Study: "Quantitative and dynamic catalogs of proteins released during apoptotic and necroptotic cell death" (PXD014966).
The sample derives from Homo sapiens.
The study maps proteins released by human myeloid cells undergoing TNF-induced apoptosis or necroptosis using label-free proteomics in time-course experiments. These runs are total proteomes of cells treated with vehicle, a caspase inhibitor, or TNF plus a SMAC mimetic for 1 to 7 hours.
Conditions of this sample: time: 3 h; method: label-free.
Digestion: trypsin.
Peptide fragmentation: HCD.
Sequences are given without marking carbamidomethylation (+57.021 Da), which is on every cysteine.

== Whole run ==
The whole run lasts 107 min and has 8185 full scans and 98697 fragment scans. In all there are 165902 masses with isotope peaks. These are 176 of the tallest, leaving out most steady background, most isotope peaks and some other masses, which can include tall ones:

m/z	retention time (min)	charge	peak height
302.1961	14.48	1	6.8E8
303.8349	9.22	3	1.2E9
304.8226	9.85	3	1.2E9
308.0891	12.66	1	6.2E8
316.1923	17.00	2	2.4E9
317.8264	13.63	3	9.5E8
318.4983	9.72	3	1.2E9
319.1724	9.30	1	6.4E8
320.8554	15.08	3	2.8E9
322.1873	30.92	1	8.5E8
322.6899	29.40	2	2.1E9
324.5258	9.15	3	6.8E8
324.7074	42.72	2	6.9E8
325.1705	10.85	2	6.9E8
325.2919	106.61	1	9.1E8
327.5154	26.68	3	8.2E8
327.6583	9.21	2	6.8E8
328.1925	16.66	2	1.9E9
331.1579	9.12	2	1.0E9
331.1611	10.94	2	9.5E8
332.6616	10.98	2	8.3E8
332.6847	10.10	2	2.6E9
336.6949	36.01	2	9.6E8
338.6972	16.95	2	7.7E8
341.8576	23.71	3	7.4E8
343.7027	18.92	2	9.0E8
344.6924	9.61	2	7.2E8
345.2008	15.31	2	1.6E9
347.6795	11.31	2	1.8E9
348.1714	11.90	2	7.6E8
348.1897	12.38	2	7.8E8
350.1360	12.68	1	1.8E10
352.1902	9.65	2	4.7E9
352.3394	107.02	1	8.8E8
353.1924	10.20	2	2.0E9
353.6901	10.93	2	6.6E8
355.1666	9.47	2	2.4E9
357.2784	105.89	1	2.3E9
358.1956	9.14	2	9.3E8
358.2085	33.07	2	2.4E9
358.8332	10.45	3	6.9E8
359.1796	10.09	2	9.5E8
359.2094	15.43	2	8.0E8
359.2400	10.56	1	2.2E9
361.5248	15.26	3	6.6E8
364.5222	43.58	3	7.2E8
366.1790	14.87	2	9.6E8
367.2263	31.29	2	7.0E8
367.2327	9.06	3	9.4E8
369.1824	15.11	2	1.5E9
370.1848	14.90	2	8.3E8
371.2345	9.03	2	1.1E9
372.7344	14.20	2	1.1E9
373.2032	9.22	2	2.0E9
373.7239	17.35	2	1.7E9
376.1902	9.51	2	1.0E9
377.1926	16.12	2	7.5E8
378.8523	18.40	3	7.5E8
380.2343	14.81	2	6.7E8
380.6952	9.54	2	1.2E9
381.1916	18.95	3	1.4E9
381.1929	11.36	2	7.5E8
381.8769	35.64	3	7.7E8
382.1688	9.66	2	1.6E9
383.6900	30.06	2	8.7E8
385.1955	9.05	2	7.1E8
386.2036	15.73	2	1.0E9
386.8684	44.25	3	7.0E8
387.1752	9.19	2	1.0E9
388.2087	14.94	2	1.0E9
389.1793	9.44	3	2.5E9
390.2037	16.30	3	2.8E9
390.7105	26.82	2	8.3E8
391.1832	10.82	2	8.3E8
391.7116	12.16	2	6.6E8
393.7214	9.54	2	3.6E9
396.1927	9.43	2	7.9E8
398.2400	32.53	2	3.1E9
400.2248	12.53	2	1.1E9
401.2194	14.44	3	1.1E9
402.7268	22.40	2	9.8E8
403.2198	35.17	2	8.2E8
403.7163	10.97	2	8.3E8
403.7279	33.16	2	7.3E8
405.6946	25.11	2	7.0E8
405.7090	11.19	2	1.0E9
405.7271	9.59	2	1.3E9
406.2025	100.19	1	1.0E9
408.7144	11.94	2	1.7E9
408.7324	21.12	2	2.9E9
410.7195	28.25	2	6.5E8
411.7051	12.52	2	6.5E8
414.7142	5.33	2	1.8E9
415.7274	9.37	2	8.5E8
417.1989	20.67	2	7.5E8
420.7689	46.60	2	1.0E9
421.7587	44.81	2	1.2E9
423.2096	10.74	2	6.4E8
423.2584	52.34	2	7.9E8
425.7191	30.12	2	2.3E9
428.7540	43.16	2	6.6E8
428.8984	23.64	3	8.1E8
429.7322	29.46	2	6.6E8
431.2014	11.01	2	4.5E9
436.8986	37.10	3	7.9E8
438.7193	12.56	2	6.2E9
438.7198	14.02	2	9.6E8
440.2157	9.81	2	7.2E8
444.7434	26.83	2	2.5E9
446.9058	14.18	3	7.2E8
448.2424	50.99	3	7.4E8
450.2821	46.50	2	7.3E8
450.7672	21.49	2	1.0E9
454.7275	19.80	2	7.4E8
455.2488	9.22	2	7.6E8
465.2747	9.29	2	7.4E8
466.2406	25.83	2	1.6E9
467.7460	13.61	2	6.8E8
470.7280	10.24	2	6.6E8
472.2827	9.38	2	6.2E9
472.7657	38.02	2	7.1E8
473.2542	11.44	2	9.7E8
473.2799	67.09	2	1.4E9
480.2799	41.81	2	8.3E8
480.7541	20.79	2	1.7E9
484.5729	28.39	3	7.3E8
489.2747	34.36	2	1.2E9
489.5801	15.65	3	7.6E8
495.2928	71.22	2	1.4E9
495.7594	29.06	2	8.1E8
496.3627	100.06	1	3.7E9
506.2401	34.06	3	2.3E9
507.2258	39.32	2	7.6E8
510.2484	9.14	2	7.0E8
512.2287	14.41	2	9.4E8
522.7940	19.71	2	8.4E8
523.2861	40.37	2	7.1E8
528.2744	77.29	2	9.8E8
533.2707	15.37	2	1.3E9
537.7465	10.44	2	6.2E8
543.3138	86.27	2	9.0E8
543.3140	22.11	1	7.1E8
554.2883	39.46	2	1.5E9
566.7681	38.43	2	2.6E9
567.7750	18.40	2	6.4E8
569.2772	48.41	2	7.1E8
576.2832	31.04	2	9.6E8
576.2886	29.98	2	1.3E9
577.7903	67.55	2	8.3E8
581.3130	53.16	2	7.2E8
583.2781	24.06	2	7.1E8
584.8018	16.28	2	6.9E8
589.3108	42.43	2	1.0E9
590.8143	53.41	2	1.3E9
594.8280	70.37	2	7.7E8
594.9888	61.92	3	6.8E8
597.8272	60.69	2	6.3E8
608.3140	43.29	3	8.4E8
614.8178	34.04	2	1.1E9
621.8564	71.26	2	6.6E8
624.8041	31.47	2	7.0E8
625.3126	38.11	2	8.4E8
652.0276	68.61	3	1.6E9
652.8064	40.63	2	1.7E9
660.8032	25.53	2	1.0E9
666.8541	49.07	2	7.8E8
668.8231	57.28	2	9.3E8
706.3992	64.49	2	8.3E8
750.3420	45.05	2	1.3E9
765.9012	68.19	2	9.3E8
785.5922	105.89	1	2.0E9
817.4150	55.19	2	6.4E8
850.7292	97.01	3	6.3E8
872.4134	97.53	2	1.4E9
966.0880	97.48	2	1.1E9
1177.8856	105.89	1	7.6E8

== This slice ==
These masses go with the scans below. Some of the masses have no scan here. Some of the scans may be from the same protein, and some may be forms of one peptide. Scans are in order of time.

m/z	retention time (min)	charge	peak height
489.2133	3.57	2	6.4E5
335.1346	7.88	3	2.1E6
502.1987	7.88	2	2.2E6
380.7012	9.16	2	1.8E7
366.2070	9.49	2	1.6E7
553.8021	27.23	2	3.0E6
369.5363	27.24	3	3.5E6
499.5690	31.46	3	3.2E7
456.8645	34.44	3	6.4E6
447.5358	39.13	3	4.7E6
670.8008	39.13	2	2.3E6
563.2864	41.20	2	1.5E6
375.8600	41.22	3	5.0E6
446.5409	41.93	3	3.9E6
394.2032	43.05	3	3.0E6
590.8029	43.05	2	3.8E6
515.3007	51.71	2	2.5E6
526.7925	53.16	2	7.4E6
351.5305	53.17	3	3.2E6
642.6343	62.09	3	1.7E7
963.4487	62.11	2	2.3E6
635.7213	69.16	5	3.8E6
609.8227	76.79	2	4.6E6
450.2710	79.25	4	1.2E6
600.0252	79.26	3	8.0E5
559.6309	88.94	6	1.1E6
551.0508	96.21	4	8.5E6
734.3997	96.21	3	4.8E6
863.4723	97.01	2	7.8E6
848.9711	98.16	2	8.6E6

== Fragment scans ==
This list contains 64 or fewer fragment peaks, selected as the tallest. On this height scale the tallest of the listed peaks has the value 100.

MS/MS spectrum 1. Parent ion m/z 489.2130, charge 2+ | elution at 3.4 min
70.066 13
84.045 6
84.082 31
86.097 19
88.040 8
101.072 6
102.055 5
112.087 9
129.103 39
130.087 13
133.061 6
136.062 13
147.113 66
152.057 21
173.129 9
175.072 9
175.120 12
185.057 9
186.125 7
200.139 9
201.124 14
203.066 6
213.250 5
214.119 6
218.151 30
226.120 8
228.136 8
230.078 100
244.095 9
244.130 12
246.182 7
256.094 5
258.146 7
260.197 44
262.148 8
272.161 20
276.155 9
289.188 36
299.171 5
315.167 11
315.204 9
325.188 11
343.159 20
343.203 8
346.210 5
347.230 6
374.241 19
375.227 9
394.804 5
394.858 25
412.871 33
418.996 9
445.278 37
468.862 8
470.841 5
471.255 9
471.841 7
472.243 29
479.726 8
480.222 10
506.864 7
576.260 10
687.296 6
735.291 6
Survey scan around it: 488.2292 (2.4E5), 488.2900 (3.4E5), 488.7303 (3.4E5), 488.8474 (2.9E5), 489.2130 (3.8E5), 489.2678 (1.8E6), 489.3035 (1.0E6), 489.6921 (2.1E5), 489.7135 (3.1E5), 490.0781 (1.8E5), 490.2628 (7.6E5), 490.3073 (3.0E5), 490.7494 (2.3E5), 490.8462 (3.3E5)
Interpretation: DSAQDDQAK
Confidence: secure
Source protein: Protein flightless-1 homolog (FLII, Q13045)
Marked peaks: imm Q-NH3 84.05; imm K-NH3 84.08; a1 88.04; imm Q 101.07; y1-H2O 129.10; y1-NH3 130.09; y1 147.11; a2 175.07; b2-H2O 185.06; y2-H2O 200.14; y2-NH3 201.12; b2 203.07; y2 218.15; b3-H2O 256.09; y3 346.21; y5 576.26; y6-NH3 687.30

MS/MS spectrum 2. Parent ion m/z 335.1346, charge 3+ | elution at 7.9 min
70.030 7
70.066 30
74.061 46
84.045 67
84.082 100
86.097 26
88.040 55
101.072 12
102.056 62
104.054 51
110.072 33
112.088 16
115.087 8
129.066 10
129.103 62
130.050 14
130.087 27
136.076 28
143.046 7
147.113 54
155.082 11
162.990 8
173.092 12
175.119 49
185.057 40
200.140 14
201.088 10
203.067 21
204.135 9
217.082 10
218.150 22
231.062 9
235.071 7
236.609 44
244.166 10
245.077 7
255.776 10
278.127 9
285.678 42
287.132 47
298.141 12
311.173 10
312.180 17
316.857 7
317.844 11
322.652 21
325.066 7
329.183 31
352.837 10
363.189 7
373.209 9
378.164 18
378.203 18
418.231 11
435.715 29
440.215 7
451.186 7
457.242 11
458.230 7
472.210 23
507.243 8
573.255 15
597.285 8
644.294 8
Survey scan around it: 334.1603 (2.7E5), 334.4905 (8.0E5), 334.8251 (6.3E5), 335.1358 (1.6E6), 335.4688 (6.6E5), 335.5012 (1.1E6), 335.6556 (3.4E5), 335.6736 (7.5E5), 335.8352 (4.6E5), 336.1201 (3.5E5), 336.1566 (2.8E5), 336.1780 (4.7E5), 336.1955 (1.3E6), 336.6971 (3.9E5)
Interpretation: DDEATHCR
Confidence: secure
Source protein: RUN and FYVE domain-containing protein 1 (RUFY1, Q96T51)
Marked peaks: imm T 74.06; imm E-H2O 84.05; a1 88.04; imm E 102.06; imm H 110.07; imm R-NH3 112.09; y1 175.12; a2 203.07; b2 231.06; y3^2 236.61; y4-H2O^2 278.13; y4^2 287.13; y5^2 322.65; y6-H2O^2 378.16; y3 472.21; y4 573.26; y5 644.29

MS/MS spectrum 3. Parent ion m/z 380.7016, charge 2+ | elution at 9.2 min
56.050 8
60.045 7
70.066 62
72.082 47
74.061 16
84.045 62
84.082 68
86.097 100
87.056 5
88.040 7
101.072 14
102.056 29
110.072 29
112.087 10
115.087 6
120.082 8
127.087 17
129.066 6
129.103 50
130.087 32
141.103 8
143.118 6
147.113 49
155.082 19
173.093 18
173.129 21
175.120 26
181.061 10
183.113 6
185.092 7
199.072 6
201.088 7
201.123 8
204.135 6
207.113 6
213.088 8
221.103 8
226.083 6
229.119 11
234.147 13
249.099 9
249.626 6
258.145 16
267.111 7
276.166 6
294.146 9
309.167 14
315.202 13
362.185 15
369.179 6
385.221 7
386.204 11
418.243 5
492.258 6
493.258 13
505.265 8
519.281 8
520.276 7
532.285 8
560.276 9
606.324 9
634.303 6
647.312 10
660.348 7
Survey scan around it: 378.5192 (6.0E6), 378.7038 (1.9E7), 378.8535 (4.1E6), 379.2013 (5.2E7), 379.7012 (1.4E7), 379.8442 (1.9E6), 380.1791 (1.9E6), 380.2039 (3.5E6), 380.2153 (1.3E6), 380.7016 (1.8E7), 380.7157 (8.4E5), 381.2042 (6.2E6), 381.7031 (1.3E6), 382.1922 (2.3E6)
Interpretation: PGSSREK
Confidence: uncertain
Marked peaks: imm S 60.05; imm P 70.07; imm E-H2O 84.05; imm K-NH3 84.08; imm E 102.06; imm R-NH3 112.09; a2 127.09; y1-H2O 129.10; y1-NH3 130.09; y1 147.11; b2 155.08; y2-H2O 258.15; y4 519.28; y5 606.32

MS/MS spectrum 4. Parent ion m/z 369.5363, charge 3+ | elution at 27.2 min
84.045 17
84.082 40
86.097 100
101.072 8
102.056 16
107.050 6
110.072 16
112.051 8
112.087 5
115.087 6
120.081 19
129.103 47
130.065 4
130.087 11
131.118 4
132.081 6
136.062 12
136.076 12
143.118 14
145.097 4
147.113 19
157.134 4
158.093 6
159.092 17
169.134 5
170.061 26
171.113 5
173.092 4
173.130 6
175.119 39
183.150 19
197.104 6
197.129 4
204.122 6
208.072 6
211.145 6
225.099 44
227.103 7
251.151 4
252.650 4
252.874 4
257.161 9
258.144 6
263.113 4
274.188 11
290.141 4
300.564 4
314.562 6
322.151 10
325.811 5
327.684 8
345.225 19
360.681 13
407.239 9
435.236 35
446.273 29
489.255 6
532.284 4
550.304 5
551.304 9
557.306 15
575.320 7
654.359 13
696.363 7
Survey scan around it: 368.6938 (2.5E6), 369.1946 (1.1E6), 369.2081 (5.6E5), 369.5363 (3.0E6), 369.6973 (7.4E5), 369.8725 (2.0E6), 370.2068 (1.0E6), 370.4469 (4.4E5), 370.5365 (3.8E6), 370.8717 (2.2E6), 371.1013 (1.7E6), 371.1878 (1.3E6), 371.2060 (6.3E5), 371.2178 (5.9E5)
Interpretation: SHPLPETAVR
Confidence: secure
Source protein: Pre-mRNA-splicing factor SYF1 (XAB2, Q9HCS7)
Marked peaks: imm E-H2O 84.05; imm L/I 86.10; imm E 102.06; imm H 110.07; imm R-NH3 112.09; int(AV-CO) 143.12; int(TA-CO) 145.10; y1-NH3 158.09; int(AV) 171.11; int(TA) 173.09; y1 175.12; int(PL-CO) 183.15; a2 197.10; int(PL) 211.15; b2 225.10; int(PE) 227.10; y2-NH3 257.16; y2 274.19; b3 322.15; y6-H2O^2 327.68; y3 345.23; a4 407.24; b4 435.24; y4 446.27; b5 532.28; y5-H2O 557.31; y5 575.32; y6-H2O 654.36

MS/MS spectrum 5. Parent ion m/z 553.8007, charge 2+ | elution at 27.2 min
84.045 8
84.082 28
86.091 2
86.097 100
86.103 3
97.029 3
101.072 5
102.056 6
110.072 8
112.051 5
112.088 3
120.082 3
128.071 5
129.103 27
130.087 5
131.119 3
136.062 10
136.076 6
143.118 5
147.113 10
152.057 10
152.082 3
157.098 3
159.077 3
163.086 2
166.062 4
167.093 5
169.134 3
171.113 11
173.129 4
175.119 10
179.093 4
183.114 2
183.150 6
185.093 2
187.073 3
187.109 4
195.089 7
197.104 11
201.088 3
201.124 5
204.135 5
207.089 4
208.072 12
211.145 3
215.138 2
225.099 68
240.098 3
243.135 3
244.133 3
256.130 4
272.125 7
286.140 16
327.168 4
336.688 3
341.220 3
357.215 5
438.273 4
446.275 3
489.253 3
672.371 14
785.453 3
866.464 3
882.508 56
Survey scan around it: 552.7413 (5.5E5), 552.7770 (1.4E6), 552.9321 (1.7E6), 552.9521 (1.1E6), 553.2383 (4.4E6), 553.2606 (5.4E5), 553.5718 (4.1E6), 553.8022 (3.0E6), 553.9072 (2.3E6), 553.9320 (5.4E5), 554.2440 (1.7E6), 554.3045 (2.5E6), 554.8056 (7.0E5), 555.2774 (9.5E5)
The same neutral mass as scan 4, in a different charge state and at about the same time. Shared peaks include scan 4's b2, y1 and y4.
Interpretation: SHPLPETAVR
Confidence: secure
Source protein: Pre-mRNA-splicing factor SYF1 (XAB2, Q9HCS7)
Marked peaks: imm E-H2O 84.05; imm L/I 86.10; imm E 102.06; imm H 110.07; imm R-NH3 112.09; int(AV-CO) 143.12; int(AV) 171.11; y1 175.12; int(PL-CO) 183.15; a2 197.10; b2-H2O 207.09; int(PL) 211.15; b2 225.10; y6^2 336.69; y4 446.28; y6 672.37; y7 785.45; y8 882.51

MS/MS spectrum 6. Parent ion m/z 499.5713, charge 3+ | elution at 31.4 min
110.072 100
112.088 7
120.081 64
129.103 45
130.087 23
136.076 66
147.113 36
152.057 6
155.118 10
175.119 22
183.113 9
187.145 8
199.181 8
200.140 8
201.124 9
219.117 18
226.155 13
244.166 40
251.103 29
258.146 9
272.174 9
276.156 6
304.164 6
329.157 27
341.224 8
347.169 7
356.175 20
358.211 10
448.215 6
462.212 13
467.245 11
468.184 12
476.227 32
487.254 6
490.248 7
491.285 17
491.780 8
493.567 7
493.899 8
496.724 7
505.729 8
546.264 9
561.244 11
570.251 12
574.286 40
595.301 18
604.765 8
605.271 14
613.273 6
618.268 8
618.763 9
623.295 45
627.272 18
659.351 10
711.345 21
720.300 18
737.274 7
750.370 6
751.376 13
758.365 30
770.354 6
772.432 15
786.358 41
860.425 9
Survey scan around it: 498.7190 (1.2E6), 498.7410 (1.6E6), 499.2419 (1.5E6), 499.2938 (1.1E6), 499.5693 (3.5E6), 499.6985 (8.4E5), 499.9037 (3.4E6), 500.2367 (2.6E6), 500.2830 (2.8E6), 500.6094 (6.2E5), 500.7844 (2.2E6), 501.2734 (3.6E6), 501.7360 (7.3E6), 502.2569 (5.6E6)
Interpretation: RGDFFYHSENPK
Confidence: secure
Source protein: Transmembrane protein 43 (TMEM43, Q9BTV4)
Marked peaks: imm H 110.07; imm R-NH3 112.09; imm F 120.08; y1-H2O 129.10; y1-NH3 130.09; imm Y 136.08; y1 147.11; y2-H2O 226.16; y2 244.17; b3 329.16; y6-H2O^2 347.17; y6^2 356.18; y3 358.21; b7^2 462.21; int(HSEN) 468.18; b4 476.23; y4 487.25; precursor-H2O^3 493.57; precursor-NH3^3 493.90; b8-H2O^2 496.72; b8^2 505.73; b9-H2O^2 561.24; b9^2 570.25; y5 574.29; a5 595.30; b10-H2O^2 618.27; b10-NH3^2 618.76; b5 623.30; b10^2 627.27; y6 711.35; a6 758.37; b6 786.36

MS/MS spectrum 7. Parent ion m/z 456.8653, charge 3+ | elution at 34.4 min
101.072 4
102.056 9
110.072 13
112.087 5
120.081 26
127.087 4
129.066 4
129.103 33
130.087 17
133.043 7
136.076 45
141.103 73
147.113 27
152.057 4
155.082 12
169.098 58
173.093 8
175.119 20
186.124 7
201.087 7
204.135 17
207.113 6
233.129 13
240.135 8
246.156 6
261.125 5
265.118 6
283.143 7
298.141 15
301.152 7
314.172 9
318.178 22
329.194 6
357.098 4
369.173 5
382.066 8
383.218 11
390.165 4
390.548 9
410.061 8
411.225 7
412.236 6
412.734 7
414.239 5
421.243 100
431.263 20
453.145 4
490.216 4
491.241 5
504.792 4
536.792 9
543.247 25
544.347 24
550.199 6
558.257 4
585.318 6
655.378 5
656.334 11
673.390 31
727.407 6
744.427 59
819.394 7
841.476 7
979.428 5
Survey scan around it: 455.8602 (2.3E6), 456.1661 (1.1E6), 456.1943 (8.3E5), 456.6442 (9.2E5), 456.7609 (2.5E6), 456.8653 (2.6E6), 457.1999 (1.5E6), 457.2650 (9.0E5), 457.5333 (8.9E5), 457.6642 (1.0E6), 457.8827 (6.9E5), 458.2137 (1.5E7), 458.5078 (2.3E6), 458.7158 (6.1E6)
Interpretation: PYECYICHAR
Confidence: secure
Source protein: Transcriptional repressor CTCF (CTCF, P49711)
Marked peaks: imm E 102.06; imm H 110.07; imm R-NH3 112.09; imm C(cam) 133.04; imm Y 136.08; y1 175.12; a2 233.13; y2 246.16; b2 261.13; y3 383.22; b3 390.17; y7^2 490.22; y4 543.25; b4 550.20; y5 656.33; y6 819.39; y7 979.43

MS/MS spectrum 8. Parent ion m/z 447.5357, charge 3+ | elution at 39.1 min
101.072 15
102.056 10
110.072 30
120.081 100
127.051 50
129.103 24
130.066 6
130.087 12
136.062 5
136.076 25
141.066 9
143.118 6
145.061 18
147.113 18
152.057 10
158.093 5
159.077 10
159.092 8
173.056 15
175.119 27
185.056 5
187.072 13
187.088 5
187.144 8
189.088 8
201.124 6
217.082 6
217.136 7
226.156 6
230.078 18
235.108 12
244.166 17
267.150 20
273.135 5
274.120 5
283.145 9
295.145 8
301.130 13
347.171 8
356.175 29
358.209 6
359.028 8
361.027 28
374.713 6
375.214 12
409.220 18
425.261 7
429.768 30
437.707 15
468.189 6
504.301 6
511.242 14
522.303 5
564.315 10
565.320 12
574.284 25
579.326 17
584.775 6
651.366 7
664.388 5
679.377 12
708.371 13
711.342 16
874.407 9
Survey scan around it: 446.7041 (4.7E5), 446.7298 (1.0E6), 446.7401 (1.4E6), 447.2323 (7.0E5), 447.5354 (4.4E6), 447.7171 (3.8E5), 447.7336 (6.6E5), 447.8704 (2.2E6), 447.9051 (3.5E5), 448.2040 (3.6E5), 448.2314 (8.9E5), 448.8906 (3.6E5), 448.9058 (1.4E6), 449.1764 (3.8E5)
Against scan 6, this peptide measures about 156.11 Da lighter. Shared peaks include scan 6's y1, y2, y3, y5, y6 and y6^2. Shifted by that mass: that scan's b3 to 173.06 (b2 here).
Interpretation: GDFFYHSENPK
Confidence: secure
Source protein: Transmembrane protein 43 (TMEM43, Q9BTV4)
Marked peaks: imm E 102.06; imm H 110.07; imm F 120.08; y1-H2O 129.10; y1-NH3 130.09; imm Y 136.08; a2 145.06; y1 147.11; b2 173.06; int(SE-CO) 189.09; int(SE) 217.08; y2-H2O 226.16; y2 244.17; int(FF-CO) 267.15; int(YH-CO) 273.14; int(FF) 295.15; int(YH) 301.13; y6-H2O^2 347.17; y6^2 356.18; y3 358.21; y7^2 437.71; y8^2 511.24; y5 574.28; y9^2 584.78; y6 711.34; y7 874.41
Apparently also in the isolation window: ADEGISFR, charge 2, m/z 447.72; its peaks: y1 175.12; b2 187.07; y3 409.22; y4 522.30; y5 579.33; y6 708.37

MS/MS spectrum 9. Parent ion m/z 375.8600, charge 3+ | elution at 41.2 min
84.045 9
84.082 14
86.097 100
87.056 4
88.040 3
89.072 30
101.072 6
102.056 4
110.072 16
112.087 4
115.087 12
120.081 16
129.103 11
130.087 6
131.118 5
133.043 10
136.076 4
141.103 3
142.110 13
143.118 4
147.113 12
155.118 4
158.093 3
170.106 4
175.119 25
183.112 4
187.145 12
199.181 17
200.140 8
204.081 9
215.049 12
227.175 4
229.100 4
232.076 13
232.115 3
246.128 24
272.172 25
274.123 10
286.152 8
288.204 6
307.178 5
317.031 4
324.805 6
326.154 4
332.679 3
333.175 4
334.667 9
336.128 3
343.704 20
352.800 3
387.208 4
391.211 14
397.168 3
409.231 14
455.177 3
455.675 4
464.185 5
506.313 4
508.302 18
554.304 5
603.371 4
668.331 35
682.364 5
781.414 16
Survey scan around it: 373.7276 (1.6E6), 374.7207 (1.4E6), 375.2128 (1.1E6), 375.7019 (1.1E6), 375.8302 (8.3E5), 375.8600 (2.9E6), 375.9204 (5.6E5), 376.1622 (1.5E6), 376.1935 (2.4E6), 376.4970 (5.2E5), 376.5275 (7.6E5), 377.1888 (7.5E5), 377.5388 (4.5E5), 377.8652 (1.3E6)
Interpretation: ACILCVHPR
Confidence: secure
Source protein: Protein RRP5 homolog (PDCD11, Q14690)
Marked peaks: imm L/I 86.10; imm H 110.07; imm R-NH3 112.09; imm C(cam) 133.04; y1-NH3 158.09; y1 175.12; int(IL-CO) 199.18; a2 204.08; int(IL) 227.18; b2 232.08; int(CI-CO) 246.13; y2 272.17; int(CI) 274.12; y5-NH3^2 326.15; y5^2 334.67; int(CIL) 387.21; y6^2 391.21; int(CVH) 397.17; y3 409.23; y4 508.30; y5 668.33; y6 781.41

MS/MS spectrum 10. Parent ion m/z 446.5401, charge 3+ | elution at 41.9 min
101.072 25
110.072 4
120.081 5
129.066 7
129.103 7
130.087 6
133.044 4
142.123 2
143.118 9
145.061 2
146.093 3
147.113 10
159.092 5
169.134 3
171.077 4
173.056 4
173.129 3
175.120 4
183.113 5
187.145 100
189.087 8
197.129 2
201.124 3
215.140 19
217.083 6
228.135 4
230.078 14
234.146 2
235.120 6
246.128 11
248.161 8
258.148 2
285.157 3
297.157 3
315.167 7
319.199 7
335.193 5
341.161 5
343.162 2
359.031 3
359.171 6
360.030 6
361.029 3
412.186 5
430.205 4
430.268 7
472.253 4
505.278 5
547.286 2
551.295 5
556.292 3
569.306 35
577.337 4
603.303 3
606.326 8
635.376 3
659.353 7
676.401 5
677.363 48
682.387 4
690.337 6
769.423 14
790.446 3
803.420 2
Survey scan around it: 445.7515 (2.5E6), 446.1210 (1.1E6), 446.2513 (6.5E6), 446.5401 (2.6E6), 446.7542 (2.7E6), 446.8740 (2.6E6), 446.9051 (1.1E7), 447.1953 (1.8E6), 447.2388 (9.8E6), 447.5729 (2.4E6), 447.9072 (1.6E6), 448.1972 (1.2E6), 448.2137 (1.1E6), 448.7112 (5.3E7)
Interpretation: CICTLSGFHSR
Confidence: probable
Source protein: Probable cytosolic iron-sulfur protein assembly protein CIAO1 (CIAO1, O76071)
Marked peaks: imm H 110.07; imm F 120.08; a1 133.04; y1 175.12; a2 246.13; y5 603.30; y6 690.34; y7 803.42
Apparently also in the isolation window: GAVDGGLSIPHSTK, charge 3, m/z 446.90; its peaks: b2 129.07; y1 147.11; b3 228.14; y2 248.16; y3 335.19; b4 343.16; y4 472.25; y5 569.31; y6 682.39; y7 769.42

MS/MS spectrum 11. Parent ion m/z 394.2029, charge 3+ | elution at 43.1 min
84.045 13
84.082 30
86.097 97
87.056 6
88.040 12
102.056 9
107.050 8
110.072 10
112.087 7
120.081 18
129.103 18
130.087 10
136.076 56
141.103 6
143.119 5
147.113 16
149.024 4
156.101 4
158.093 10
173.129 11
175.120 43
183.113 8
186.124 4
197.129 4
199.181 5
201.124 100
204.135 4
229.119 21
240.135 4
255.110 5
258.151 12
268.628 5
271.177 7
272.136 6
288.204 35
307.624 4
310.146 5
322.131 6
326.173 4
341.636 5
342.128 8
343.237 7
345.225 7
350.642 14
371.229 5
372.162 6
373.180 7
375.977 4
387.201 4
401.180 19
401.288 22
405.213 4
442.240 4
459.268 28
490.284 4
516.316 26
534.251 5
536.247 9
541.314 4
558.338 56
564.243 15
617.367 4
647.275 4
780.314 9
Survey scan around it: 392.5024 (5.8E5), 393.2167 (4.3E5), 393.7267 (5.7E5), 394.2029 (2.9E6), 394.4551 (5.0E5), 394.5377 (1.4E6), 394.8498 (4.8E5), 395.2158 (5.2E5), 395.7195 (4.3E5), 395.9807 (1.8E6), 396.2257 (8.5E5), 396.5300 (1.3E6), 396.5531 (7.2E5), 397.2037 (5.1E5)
Interpretation: DREYTDIIR
Confidence: secure
Source protein: Ubiquitin-conjugating enzyme E2 R1 (CDC34, P49427)
Marked peaks: imm E-H2O 84.05; imm L/I 86.10; a1 88.04; imm E 102.06; imm R-NH3 112.09; imm Y 136.08; y1-NH3 158.09; y1 175.12; int(DI-CO) 201.12; int(DI) 229.12; b2-NH3 255.11; y2-NH3 271.18; b2 272.14; y2 288.20; b3 401.18; y3 401.29; y4 516.32; a4 536.25; b4 564.24; y5 617.37; b5-H2O 647.28; b6 780.31

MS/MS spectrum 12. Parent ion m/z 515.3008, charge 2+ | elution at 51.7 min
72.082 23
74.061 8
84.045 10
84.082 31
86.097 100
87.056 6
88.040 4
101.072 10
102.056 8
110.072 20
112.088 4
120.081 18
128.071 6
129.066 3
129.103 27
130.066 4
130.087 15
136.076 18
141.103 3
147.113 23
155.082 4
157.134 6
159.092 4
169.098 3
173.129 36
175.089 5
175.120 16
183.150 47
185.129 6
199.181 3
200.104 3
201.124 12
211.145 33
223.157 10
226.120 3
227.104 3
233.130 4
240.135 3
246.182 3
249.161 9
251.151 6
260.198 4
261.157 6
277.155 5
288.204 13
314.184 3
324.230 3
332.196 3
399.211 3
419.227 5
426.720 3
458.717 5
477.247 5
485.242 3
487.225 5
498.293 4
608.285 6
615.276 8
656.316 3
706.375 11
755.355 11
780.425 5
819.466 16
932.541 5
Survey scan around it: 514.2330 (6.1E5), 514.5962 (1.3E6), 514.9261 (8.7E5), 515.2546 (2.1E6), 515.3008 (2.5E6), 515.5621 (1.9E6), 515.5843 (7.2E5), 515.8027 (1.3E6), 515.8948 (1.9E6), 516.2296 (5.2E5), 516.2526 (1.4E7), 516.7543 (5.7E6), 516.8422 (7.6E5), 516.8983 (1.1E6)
Interpretation: PLLSSLSANK
Confidence: secure
Source protein: Eukaryotic translation initiation factor 4E transporter (EIF4ENIF1, Q9NRA8)
Marked peaks: imm K-NH3 84.08; imm L/I 86.10; imm N 87.06; y1-H2O 129.10; y1-NH3 130.09; y1 147.11; a2 183.15; b2 211.15; y2 261.16; y3-H2O 314.18; b3 324.23; y3 332.20; y4 419.23; b5 498.29; y7 706.38; y8 819.47; y9 932.54

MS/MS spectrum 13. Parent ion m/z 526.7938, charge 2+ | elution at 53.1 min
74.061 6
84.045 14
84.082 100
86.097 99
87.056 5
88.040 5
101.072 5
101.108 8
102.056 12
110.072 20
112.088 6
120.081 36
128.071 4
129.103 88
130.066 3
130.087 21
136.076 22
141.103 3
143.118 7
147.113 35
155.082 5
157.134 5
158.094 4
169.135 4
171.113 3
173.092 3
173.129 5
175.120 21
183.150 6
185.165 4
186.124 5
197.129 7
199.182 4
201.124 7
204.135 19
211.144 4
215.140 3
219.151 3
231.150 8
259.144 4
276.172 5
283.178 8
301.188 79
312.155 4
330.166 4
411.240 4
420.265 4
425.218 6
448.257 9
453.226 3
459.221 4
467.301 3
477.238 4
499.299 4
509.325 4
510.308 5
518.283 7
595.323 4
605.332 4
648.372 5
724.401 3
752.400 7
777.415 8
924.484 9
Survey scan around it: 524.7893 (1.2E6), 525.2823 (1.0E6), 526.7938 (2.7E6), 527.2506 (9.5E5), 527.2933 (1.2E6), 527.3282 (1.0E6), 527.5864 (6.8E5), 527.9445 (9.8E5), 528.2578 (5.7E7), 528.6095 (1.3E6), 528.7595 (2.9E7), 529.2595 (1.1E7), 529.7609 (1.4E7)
Interpretation: KFESLFPGK
Confidence: secure
Source protein: Protein flightless-1 homolog (FLII, Q13045)
Marked peaks: imm E-H2O 84.05; imm K-NH3 84.08; imm L/I 86.10; a1 101.11; imm E 102.06; imm F 120.08; y1-H2O 129.10; y1-NH3 130.09; y1 147.11; int(PG) 155.08; int(SL-CO) 173.13; y2-H2O 186.12; int(SL) 201.12; y2 204.14; b2-NH3 259.14; b2 276.17; y3-H2O 283.18; y3 301.19; int(ESL-H2O) 312.16; int(ESL) 330.17; y4 448.26; int(FESL) 477.24; precursor-NH3^2 518.28; b5 605.33; y6 648.37; a6 724.40; b6 752.40; y7 777.42; y8 924.48

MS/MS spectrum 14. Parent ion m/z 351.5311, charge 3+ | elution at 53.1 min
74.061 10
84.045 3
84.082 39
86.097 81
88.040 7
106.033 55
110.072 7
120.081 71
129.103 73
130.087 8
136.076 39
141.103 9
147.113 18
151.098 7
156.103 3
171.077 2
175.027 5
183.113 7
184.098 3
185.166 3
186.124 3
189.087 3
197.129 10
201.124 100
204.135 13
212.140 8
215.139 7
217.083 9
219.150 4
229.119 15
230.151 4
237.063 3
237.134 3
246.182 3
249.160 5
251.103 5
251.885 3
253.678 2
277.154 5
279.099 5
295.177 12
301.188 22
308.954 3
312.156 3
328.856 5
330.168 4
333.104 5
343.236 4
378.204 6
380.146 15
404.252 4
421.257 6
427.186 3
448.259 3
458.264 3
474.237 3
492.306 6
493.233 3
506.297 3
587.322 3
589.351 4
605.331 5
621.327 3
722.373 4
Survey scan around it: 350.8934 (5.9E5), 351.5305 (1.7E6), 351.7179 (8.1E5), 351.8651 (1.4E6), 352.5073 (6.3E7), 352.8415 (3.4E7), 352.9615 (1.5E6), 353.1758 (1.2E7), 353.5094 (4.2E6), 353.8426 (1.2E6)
The same neutral mass as scan 13, in a different charge state and at about the same time. The peaks in common include that scan's b5, y1, y2, y3 and y4.
Interpretation: KFESLFPGK
Confidence: probable
Source protein: Protein flightless-1 homolog (FLII, Q13045)
Marked peaks: y1^2 74.06; imm E-H2O 84.05; imm K-NH3 84.08; imm L/I 86.10; imm F 120.08; y1-H2O 129.10; y1-NH3 130.09; y1 147.11; y3^2 151.10; y2-H2O 186.12; y2 204.14; y3 301.19; int(ESL-H2O) 312.16; int(ESL) 330.17; y4 448.26; b4-H2O 474.24; b5-H2O 587.32; b5 605.33

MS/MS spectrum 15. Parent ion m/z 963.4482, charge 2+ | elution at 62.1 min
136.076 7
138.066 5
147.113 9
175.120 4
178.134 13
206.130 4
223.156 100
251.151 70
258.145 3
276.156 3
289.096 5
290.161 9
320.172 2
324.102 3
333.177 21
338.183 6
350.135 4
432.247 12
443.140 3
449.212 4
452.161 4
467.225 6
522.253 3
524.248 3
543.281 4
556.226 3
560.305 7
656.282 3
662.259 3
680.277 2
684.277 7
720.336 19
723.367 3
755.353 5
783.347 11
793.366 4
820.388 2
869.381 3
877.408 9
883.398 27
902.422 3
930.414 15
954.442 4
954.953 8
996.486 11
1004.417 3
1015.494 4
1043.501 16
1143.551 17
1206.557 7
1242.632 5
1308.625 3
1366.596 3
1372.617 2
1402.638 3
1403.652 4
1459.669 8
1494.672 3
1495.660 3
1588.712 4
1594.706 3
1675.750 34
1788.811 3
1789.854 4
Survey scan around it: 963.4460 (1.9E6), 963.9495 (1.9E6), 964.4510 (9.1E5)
Interpretation: HISEGCVFIYCQVGEK
Confidence: secure
Source protein: Thioredoxin domain-containing protein 17 (TXNDC17, Q9BRA2)
Marked peaks: imm Y 136.08; y1 147.11; a2 223.16; b2 251.15; y2-H2O 258.15; y2 276.16; int(CQ) 289.10; b3-H2O 320.17; int(YC) 324.10; y3 333.18; b3 338.18; y4 432.25; b4-H2O 449.21; int(YCQ) 452.16; b4 467.23; b9^2 522.25; b5 524.25; y5-NH3 543.28; y5 560.31; a6 656.28; b6 684.28; y6 720.34; a7 755.35; b7 783.35; y7 883.40; a8 902.42; b8 930.41; precursor-H2O^2 954.44; y8 996.49; b9 1043.50; y9 1143.55; b10 1206.56; y10 1242.63; b11 1366.60; y12 1459.67; y13 1588.71; y14 1675.75

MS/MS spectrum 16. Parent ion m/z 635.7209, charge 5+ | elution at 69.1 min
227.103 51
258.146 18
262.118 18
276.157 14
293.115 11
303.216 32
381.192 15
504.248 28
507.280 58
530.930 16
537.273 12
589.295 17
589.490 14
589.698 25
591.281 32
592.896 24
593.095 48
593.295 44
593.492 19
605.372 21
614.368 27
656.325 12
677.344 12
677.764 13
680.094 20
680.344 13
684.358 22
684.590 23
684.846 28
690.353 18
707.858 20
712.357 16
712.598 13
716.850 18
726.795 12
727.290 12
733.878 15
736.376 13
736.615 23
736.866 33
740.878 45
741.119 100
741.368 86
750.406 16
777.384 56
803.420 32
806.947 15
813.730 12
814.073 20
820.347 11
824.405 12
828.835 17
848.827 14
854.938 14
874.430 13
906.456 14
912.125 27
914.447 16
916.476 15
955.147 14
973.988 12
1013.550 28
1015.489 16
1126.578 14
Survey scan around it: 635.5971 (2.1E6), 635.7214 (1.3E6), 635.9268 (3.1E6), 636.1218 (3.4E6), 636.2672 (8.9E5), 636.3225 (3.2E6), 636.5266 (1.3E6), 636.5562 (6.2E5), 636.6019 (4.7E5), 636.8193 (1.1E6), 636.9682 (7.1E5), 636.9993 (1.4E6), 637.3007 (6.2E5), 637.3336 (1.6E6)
Interpretation: TIPELSVRPSELEDGHTALNTHSVSPMEK
Confidence: probable
Source protein: Protein RRP5 homolog (PDCD11, Q14690)
Marked peaks: y2-H2O 258.15; y2 276.16; y4 504.25; y5 591.28; y27^5 592.90; y27^5 isotope 593.10; y27^5 2nd isotope 593.30; y27^5 3rd isotope 593.49; y6 690.35; y13^2 707.86; y7 777.38; b15-H2O^2 803.42; y24^3 874.43; y25^3 912.13; y8 914.45; y26^3 955.15; y9 1015.49

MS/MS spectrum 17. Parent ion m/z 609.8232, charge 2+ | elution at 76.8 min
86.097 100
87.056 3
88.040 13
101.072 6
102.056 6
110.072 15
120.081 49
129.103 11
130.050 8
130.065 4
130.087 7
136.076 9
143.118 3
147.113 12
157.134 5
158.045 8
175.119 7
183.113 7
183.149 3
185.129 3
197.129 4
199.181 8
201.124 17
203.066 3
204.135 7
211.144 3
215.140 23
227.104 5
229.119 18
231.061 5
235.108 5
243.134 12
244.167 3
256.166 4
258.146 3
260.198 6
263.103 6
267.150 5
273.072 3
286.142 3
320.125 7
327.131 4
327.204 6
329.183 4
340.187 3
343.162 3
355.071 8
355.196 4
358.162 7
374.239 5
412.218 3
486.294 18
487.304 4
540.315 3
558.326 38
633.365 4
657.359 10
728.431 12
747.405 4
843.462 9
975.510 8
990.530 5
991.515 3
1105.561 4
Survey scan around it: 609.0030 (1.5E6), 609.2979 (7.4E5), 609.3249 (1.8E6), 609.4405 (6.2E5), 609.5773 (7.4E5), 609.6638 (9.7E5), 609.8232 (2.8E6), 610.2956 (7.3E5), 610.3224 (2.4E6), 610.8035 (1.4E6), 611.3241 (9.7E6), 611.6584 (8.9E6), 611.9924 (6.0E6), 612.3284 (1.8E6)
Interpretation: LDFDGLPSGIGK
Confidence: secure
Source protein: Protein flightless-1 homolog (FLII, Q13045)
Marked peaks: imm L/I 86.10; imm D 88.04; imm F 120.08; y1-H2O 129.10; y1-NH3 130.09; y1 147.11; int(LP-CO) 183.15; a2 201.12; y2 204.14; int(LP) 211.14; b2 229.12; int(DF-CO) 235.11; int(SGI) 258.15; int(DF) 263.10; int(DGL) 286.14; int(FDG) 320.13; y7-H2O^2 327.20; int(GLPS) 355.20; y4 374.24; int(PSGIG) 412.22; y6-H2O 540.32; y6 558.33; y8 728.43; y9 843.46; y10 990.53; y11 1105.56

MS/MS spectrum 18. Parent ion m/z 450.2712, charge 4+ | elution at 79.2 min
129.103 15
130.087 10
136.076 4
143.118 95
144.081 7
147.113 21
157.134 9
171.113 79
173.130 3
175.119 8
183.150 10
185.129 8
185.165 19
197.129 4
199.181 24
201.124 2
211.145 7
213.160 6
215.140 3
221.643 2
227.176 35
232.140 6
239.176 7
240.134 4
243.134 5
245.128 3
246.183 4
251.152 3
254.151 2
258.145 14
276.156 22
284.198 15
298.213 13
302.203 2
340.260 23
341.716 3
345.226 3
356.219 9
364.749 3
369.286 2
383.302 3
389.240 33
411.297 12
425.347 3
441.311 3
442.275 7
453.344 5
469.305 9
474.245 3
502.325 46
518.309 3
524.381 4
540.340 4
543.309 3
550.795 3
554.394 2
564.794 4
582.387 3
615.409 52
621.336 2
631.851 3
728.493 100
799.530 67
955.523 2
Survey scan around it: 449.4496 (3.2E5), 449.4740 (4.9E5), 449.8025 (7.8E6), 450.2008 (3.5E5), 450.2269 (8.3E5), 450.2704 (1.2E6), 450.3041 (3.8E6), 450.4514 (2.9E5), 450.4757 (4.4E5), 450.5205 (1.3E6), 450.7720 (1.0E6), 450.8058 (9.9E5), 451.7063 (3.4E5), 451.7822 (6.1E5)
Interpretation: VLPILHGLGTDSHLVVK
Confidence: probable
Source protein: Arf-GAP with Rho-GAP domain, ANK repeat and PH domain-containing protein 1 (ARAP1, Q96P48)
Marked peaks: y1-H2O 129.10; y1-NH3 130.09; y1 147.11; y3^2 173.13; a2 185.17; b2 213.16; y2 246.18; y6^2 341.72; y4-NH3 441.31; b15^3 518.31; y12^2 631.85; y9 955.52

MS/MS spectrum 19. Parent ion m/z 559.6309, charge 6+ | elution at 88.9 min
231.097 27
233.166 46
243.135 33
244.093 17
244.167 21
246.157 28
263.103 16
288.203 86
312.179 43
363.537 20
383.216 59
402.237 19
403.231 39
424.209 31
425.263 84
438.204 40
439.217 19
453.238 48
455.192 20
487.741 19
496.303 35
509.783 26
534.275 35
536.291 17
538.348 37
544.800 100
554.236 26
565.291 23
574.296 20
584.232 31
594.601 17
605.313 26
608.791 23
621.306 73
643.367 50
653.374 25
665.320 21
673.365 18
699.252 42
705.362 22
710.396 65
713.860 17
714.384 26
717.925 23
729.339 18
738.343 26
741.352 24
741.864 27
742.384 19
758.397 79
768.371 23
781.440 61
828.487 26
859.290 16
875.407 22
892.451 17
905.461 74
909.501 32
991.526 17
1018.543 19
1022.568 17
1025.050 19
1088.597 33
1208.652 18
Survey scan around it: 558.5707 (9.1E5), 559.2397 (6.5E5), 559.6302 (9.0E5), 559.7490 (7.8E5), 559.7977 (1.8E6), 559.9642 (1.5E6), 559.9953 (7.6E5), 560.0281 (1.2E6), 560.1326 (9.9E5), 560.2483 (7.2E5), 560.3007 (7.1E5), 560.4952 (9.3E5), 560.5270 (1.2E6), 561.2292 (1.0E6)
Interpretation: AFLPTSHLSDHVANGPLLHHWLQAGDILHR
Confidence: probable
Source protein: Protein RRP5 homolog (PDCD11, Q14690)
Marked peaks: y2 312.18; y3 425.26; y4 538.35; y5 653.37; y11^2 673.37; y6 710.40; y7 781.44; y8-NH3 892.45; y8 909.50; y9 1022.57; y10 1208.65

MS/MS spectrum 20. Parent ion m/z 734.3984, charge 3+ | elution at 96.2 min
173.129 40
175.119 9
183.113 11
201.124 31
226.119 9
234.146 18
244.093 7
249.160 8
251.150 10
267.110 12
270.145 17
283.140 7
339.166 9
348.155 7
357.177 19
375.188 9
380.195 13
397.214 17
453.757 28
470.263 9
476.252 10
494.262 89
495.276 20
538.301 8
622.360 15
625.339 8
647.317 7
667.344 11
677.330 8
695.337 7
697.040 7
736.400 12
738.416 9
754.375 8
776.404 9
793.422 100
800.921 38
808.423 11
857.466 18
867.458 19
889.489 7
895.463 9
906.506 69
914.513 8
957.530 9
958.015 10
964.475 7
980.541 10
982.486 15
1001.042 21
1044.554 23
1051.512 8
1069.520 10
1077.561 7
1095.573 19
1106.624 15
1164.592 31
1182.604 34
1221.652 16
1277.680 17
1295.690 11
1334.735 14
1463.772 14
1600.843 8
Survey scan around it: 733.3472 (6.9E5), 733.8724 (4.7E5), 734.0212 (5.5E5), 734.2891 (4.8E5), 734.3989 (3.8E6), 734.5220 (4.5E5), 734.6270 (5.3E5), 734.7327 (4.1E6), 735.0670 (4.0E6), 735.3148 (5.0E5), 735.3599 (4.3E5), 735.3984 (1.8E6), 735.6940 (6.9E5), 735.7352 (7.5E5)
Interpretation: LSSSIIHEIDSILGNKPYSK
Confidence: secure
Source protein: Voltage-gated potassium channel subunit beta-2 (KCNAB2, Q13303)
Marked peaks: a2 173.13; b2-H2O 183.11; b2 201.12; y2 234.15; int(IH) 251.15; int(HE) 267.11; b3-H2O 270.15; int(PYS) 348.16; b4-H2O 357.18; b4 375.19; int(IHE) 380.20; y3 397.21; y8^2 453.76; b5-H2O 470.26; y4-H2O 476.25; y4 494.26; y5 622.36; y6 736.40; b7 738.42; y7-NH3 776.40; y7 793.42; y14^2 800.92; y15^2 857.47; b8 867.46; y8-NH3 889.49; y8 906.51; y17^2 957.53; b9 980.54; y18^2 1001.04; y19^2 1044.55; b10-H2O 1077.56; b10 1095.57; y10 1106.62; b11-H2O 1164.59; b11 1182.60; y11 1221.65; b12-H2O 1277.68; b12 1295.69; y12 1334.74; y13 1463.77; y14 1600.84

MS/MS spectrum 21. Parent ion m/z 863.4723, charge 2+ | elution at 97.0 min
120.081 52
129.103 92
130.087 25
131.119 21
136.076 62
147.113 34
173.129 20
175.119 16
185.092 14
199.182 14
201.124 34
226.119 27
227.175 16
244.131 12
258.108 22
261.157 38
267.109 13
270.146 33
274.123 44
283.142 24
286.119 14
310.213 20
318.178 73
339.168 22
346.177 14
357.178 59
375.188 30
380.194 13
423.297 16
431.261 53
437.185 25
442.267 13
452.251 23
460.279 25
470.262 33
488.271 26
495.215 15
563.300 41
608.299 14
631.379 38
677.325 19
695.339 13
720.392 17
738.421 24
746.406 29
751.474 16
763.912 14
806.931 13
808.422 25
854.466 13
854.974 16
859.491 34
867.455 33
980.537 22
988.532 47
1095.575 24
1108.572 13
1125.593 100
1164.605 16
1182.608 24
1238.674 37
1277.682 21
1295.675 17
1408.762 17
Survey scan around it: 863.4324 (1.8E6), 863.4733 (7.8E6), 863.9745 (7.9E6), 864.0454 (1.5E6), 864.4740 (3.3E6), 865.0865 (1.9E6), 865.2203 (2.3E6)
Compared with scan 20, this peptide measures about 475.24 Da lighter. Recurring here: scan 20's b2, b4, b7, b8, b9, b10, b11 and b12. Shifted by that mass: scan 20's y5 to 147.11 (y1 here), y6 to 261.16 (y2 here), y7 to 318.18 (y3 here), y8 to 431.26 (y4 here), y10 to 631.38 (y6 here).
Interpretation: LSSSIIHEIDSILGNK
Confidence: secure
Source protein: Voltage-gated potassium channel subunit beta-2 (KCNAB2, Q13303)
Marked peaks: y1-H2O 129.10; y1-NH3 130.09; y1 147.11; a2 173.13; int(II-CO) 199.18; b2 201.12; int(II) 227.18; y2-NH3 244.13; y2 261.16; int(HE) 267.11; b3-H2O 270.15; y3 318.18; b4-H2O 357.18; b4 375.19; int(IHE) 380.19; y4 431.26; a5 460.28; b5-H2O 470.26; b5 488.27; y10^2 563.30; y6 631.38; b7 738.42; y7 746.41; y15^2 806.93; precursor-H2O^2 854.47; precursor-H2O^2 isotope 854.97; y8 859.49; b8 867.46; b9 980.54; y9 988.53; b10 1095.58; y10-NH3 1108.57; y10 1125.59; b11-H2O 1164.61; b11 1182.61; y11 1238.67; b12-H2O 1277.68; b12 1295.68; b13 1408.76

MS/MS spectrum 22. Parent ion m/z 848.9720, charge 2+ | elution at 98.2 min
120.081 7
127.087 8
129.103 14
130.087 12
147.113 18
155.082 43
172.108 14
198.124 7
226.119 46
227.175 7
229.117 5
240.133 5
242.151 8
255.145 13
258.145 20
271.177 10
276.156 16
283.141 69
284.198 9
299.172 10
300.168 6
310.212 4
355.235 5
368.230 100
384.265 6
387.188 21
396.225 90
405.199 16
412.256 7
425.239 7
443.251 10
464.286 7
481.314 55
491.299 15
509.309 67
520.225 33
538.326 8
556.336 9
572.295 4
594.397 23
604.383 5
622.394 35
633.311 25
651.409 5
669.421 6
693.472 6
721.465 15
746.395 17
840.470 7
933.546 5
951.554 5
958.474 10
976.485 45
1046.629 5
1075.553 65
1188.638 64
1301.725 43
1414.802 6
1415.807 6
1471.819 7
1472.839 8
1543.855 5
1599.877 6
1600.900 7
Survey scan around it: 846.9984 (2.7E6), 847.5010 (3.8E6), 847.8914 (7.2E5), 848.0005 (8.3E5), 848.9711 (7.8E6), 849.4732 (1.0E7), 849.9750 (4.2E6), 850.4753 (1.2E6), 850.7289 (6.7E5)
Interpretation: PGAGLLLVETLLDEEK
Confidence: secure
Source protein: Probable bifunctional dTTP/UTP pyrophosphatase/methyltransferase protein (ASMTL, O95671)
Marked peaks: a2 127.09; y1-H2O 129.10; y1-NH3 130.09; y1 147.11; b2 155.08; a3 198.12; b3 226.12; int(LL) 227.18; int(VE) 229.12; int(AGL) 242.15; a4 255.15; y2-H2O 258.15; y2 276.16; b4 283.14; int(GLL) 284.20; int(GAGL) 299.17; int(AGLL) 355.24; a5 368.23; y3-H2O 387.19; b5 396.23; y3 405.20; int(LVET) 443.25; a6 481.31; b6-H2O 491.30; b6 509.31; y4 520.23; a7 594.40; b7-H2O 604.38; b7 622.39; y5 633.31; a8 693.47; b8 721.47; y6 746.40; b10-H2O 933.55; b10 951.55; y8-H2O 958.47; y8 976.49; b11-H2O 1046.63; y9 1075.55; y10 1188.64; y11 1301.73; y12 1414.80; y12 isotope 1415.81; y13 1471.82; y15 1599.88

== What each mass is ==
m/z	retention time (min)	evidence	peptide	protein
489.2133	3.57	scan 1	DSAQDDQAK	FLII
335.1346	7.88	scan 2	DDEATHCR	RUFY1
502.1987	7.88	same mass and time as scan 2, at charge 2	DDEATHCR	RUFY1
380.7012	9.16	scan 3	PGSSREK (uncertain)	-
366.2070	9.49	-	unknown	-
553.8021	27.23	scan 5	SHPLPETAVR	XAB2
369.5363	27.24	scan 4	SHPLPETAVR	XAB2
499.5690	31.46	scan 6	RGDFFYHSENPK	TMEM43
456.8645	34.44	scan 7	PYECYICHAR	CTCF
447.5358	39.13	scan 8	GDFFYHSENPK	TMEM43
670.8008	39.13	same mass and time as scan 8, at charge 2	GDFFYHSENPK	TMEM43
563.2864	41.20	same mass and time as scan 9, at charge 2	ACILCVHPR	PDCD11
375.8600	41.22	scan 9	ACILCVHPR	PDCD11
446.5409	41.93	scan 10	CICTLSGFHSR	CIAO1
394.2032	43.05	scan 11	DREYTDIIR	CDC34
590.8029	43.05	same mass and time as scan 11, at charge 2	DREYTDIIR	CDC34
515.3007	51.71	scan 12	PLLSSLSANK	EIF4ENIF1
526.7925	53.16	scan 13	KFESLFPGK	FLII
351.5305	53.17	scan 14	KFESLFPGK	FLII
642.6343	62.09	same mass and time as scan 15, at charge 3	HISEGCVFIYCQVGEK	TXNDC17
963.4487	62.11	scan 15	HISEGCVFIYCQVGEK	TXNDC17
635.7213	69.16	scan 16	TIPELSVRPSELEDGHTALNTHSVSPMEK	PDCD11
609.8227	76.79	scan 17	LDFDGLPSGIGK	FLII
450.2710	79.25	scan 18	VLPILHGLGTDSHLVVK	ARAP1
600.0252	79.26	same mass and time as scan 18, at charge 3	VLPILHGLGTDSHLVVK	ARAP1
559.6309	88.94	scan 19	AFLPTSHLSDHVANGPLLHHWLQAGDILHR	PDCD11
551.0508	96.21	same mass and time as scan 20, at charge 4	LSSSIIHEIDSILGNKPYSK	KCNAB2
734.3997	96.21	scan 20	LSSSIIHEIDSILGNKPYSK	KCNAB2
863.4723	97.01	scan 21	LSSSIIHEIDSILGNK	KCNAB2
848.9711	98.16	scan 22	PGAGLLLVETLLDEEK	ASMTL

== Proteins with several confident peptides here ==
- Scans 1, 13, 14 and 17: 3 peptides of Protein flightless-1 homolog (FLII, Q13045). These scans cover residues 304-315, 435-443 and 1007-1015 of its 1269 residues.
- Scans 6 and 8: 2 peptides of Transmembrane protein 43 (TMEM43, Q9BTV4). These scans cover residues 221-232 of its 400 residues.
- Scans 9, 16 and 19: 3 peptides of Protein RRP5 homolog (PDCD11, Q14690). These scans cover residues 329-337, 662-691 and 1114-1142 of its 1871 residues.
- Scans 20 and 21: 2 peptides of Voltage-gated potassium channel subunit beta-2 (KCNAB2, Q13303). These scans cover residues 343-362 of its 367 residues.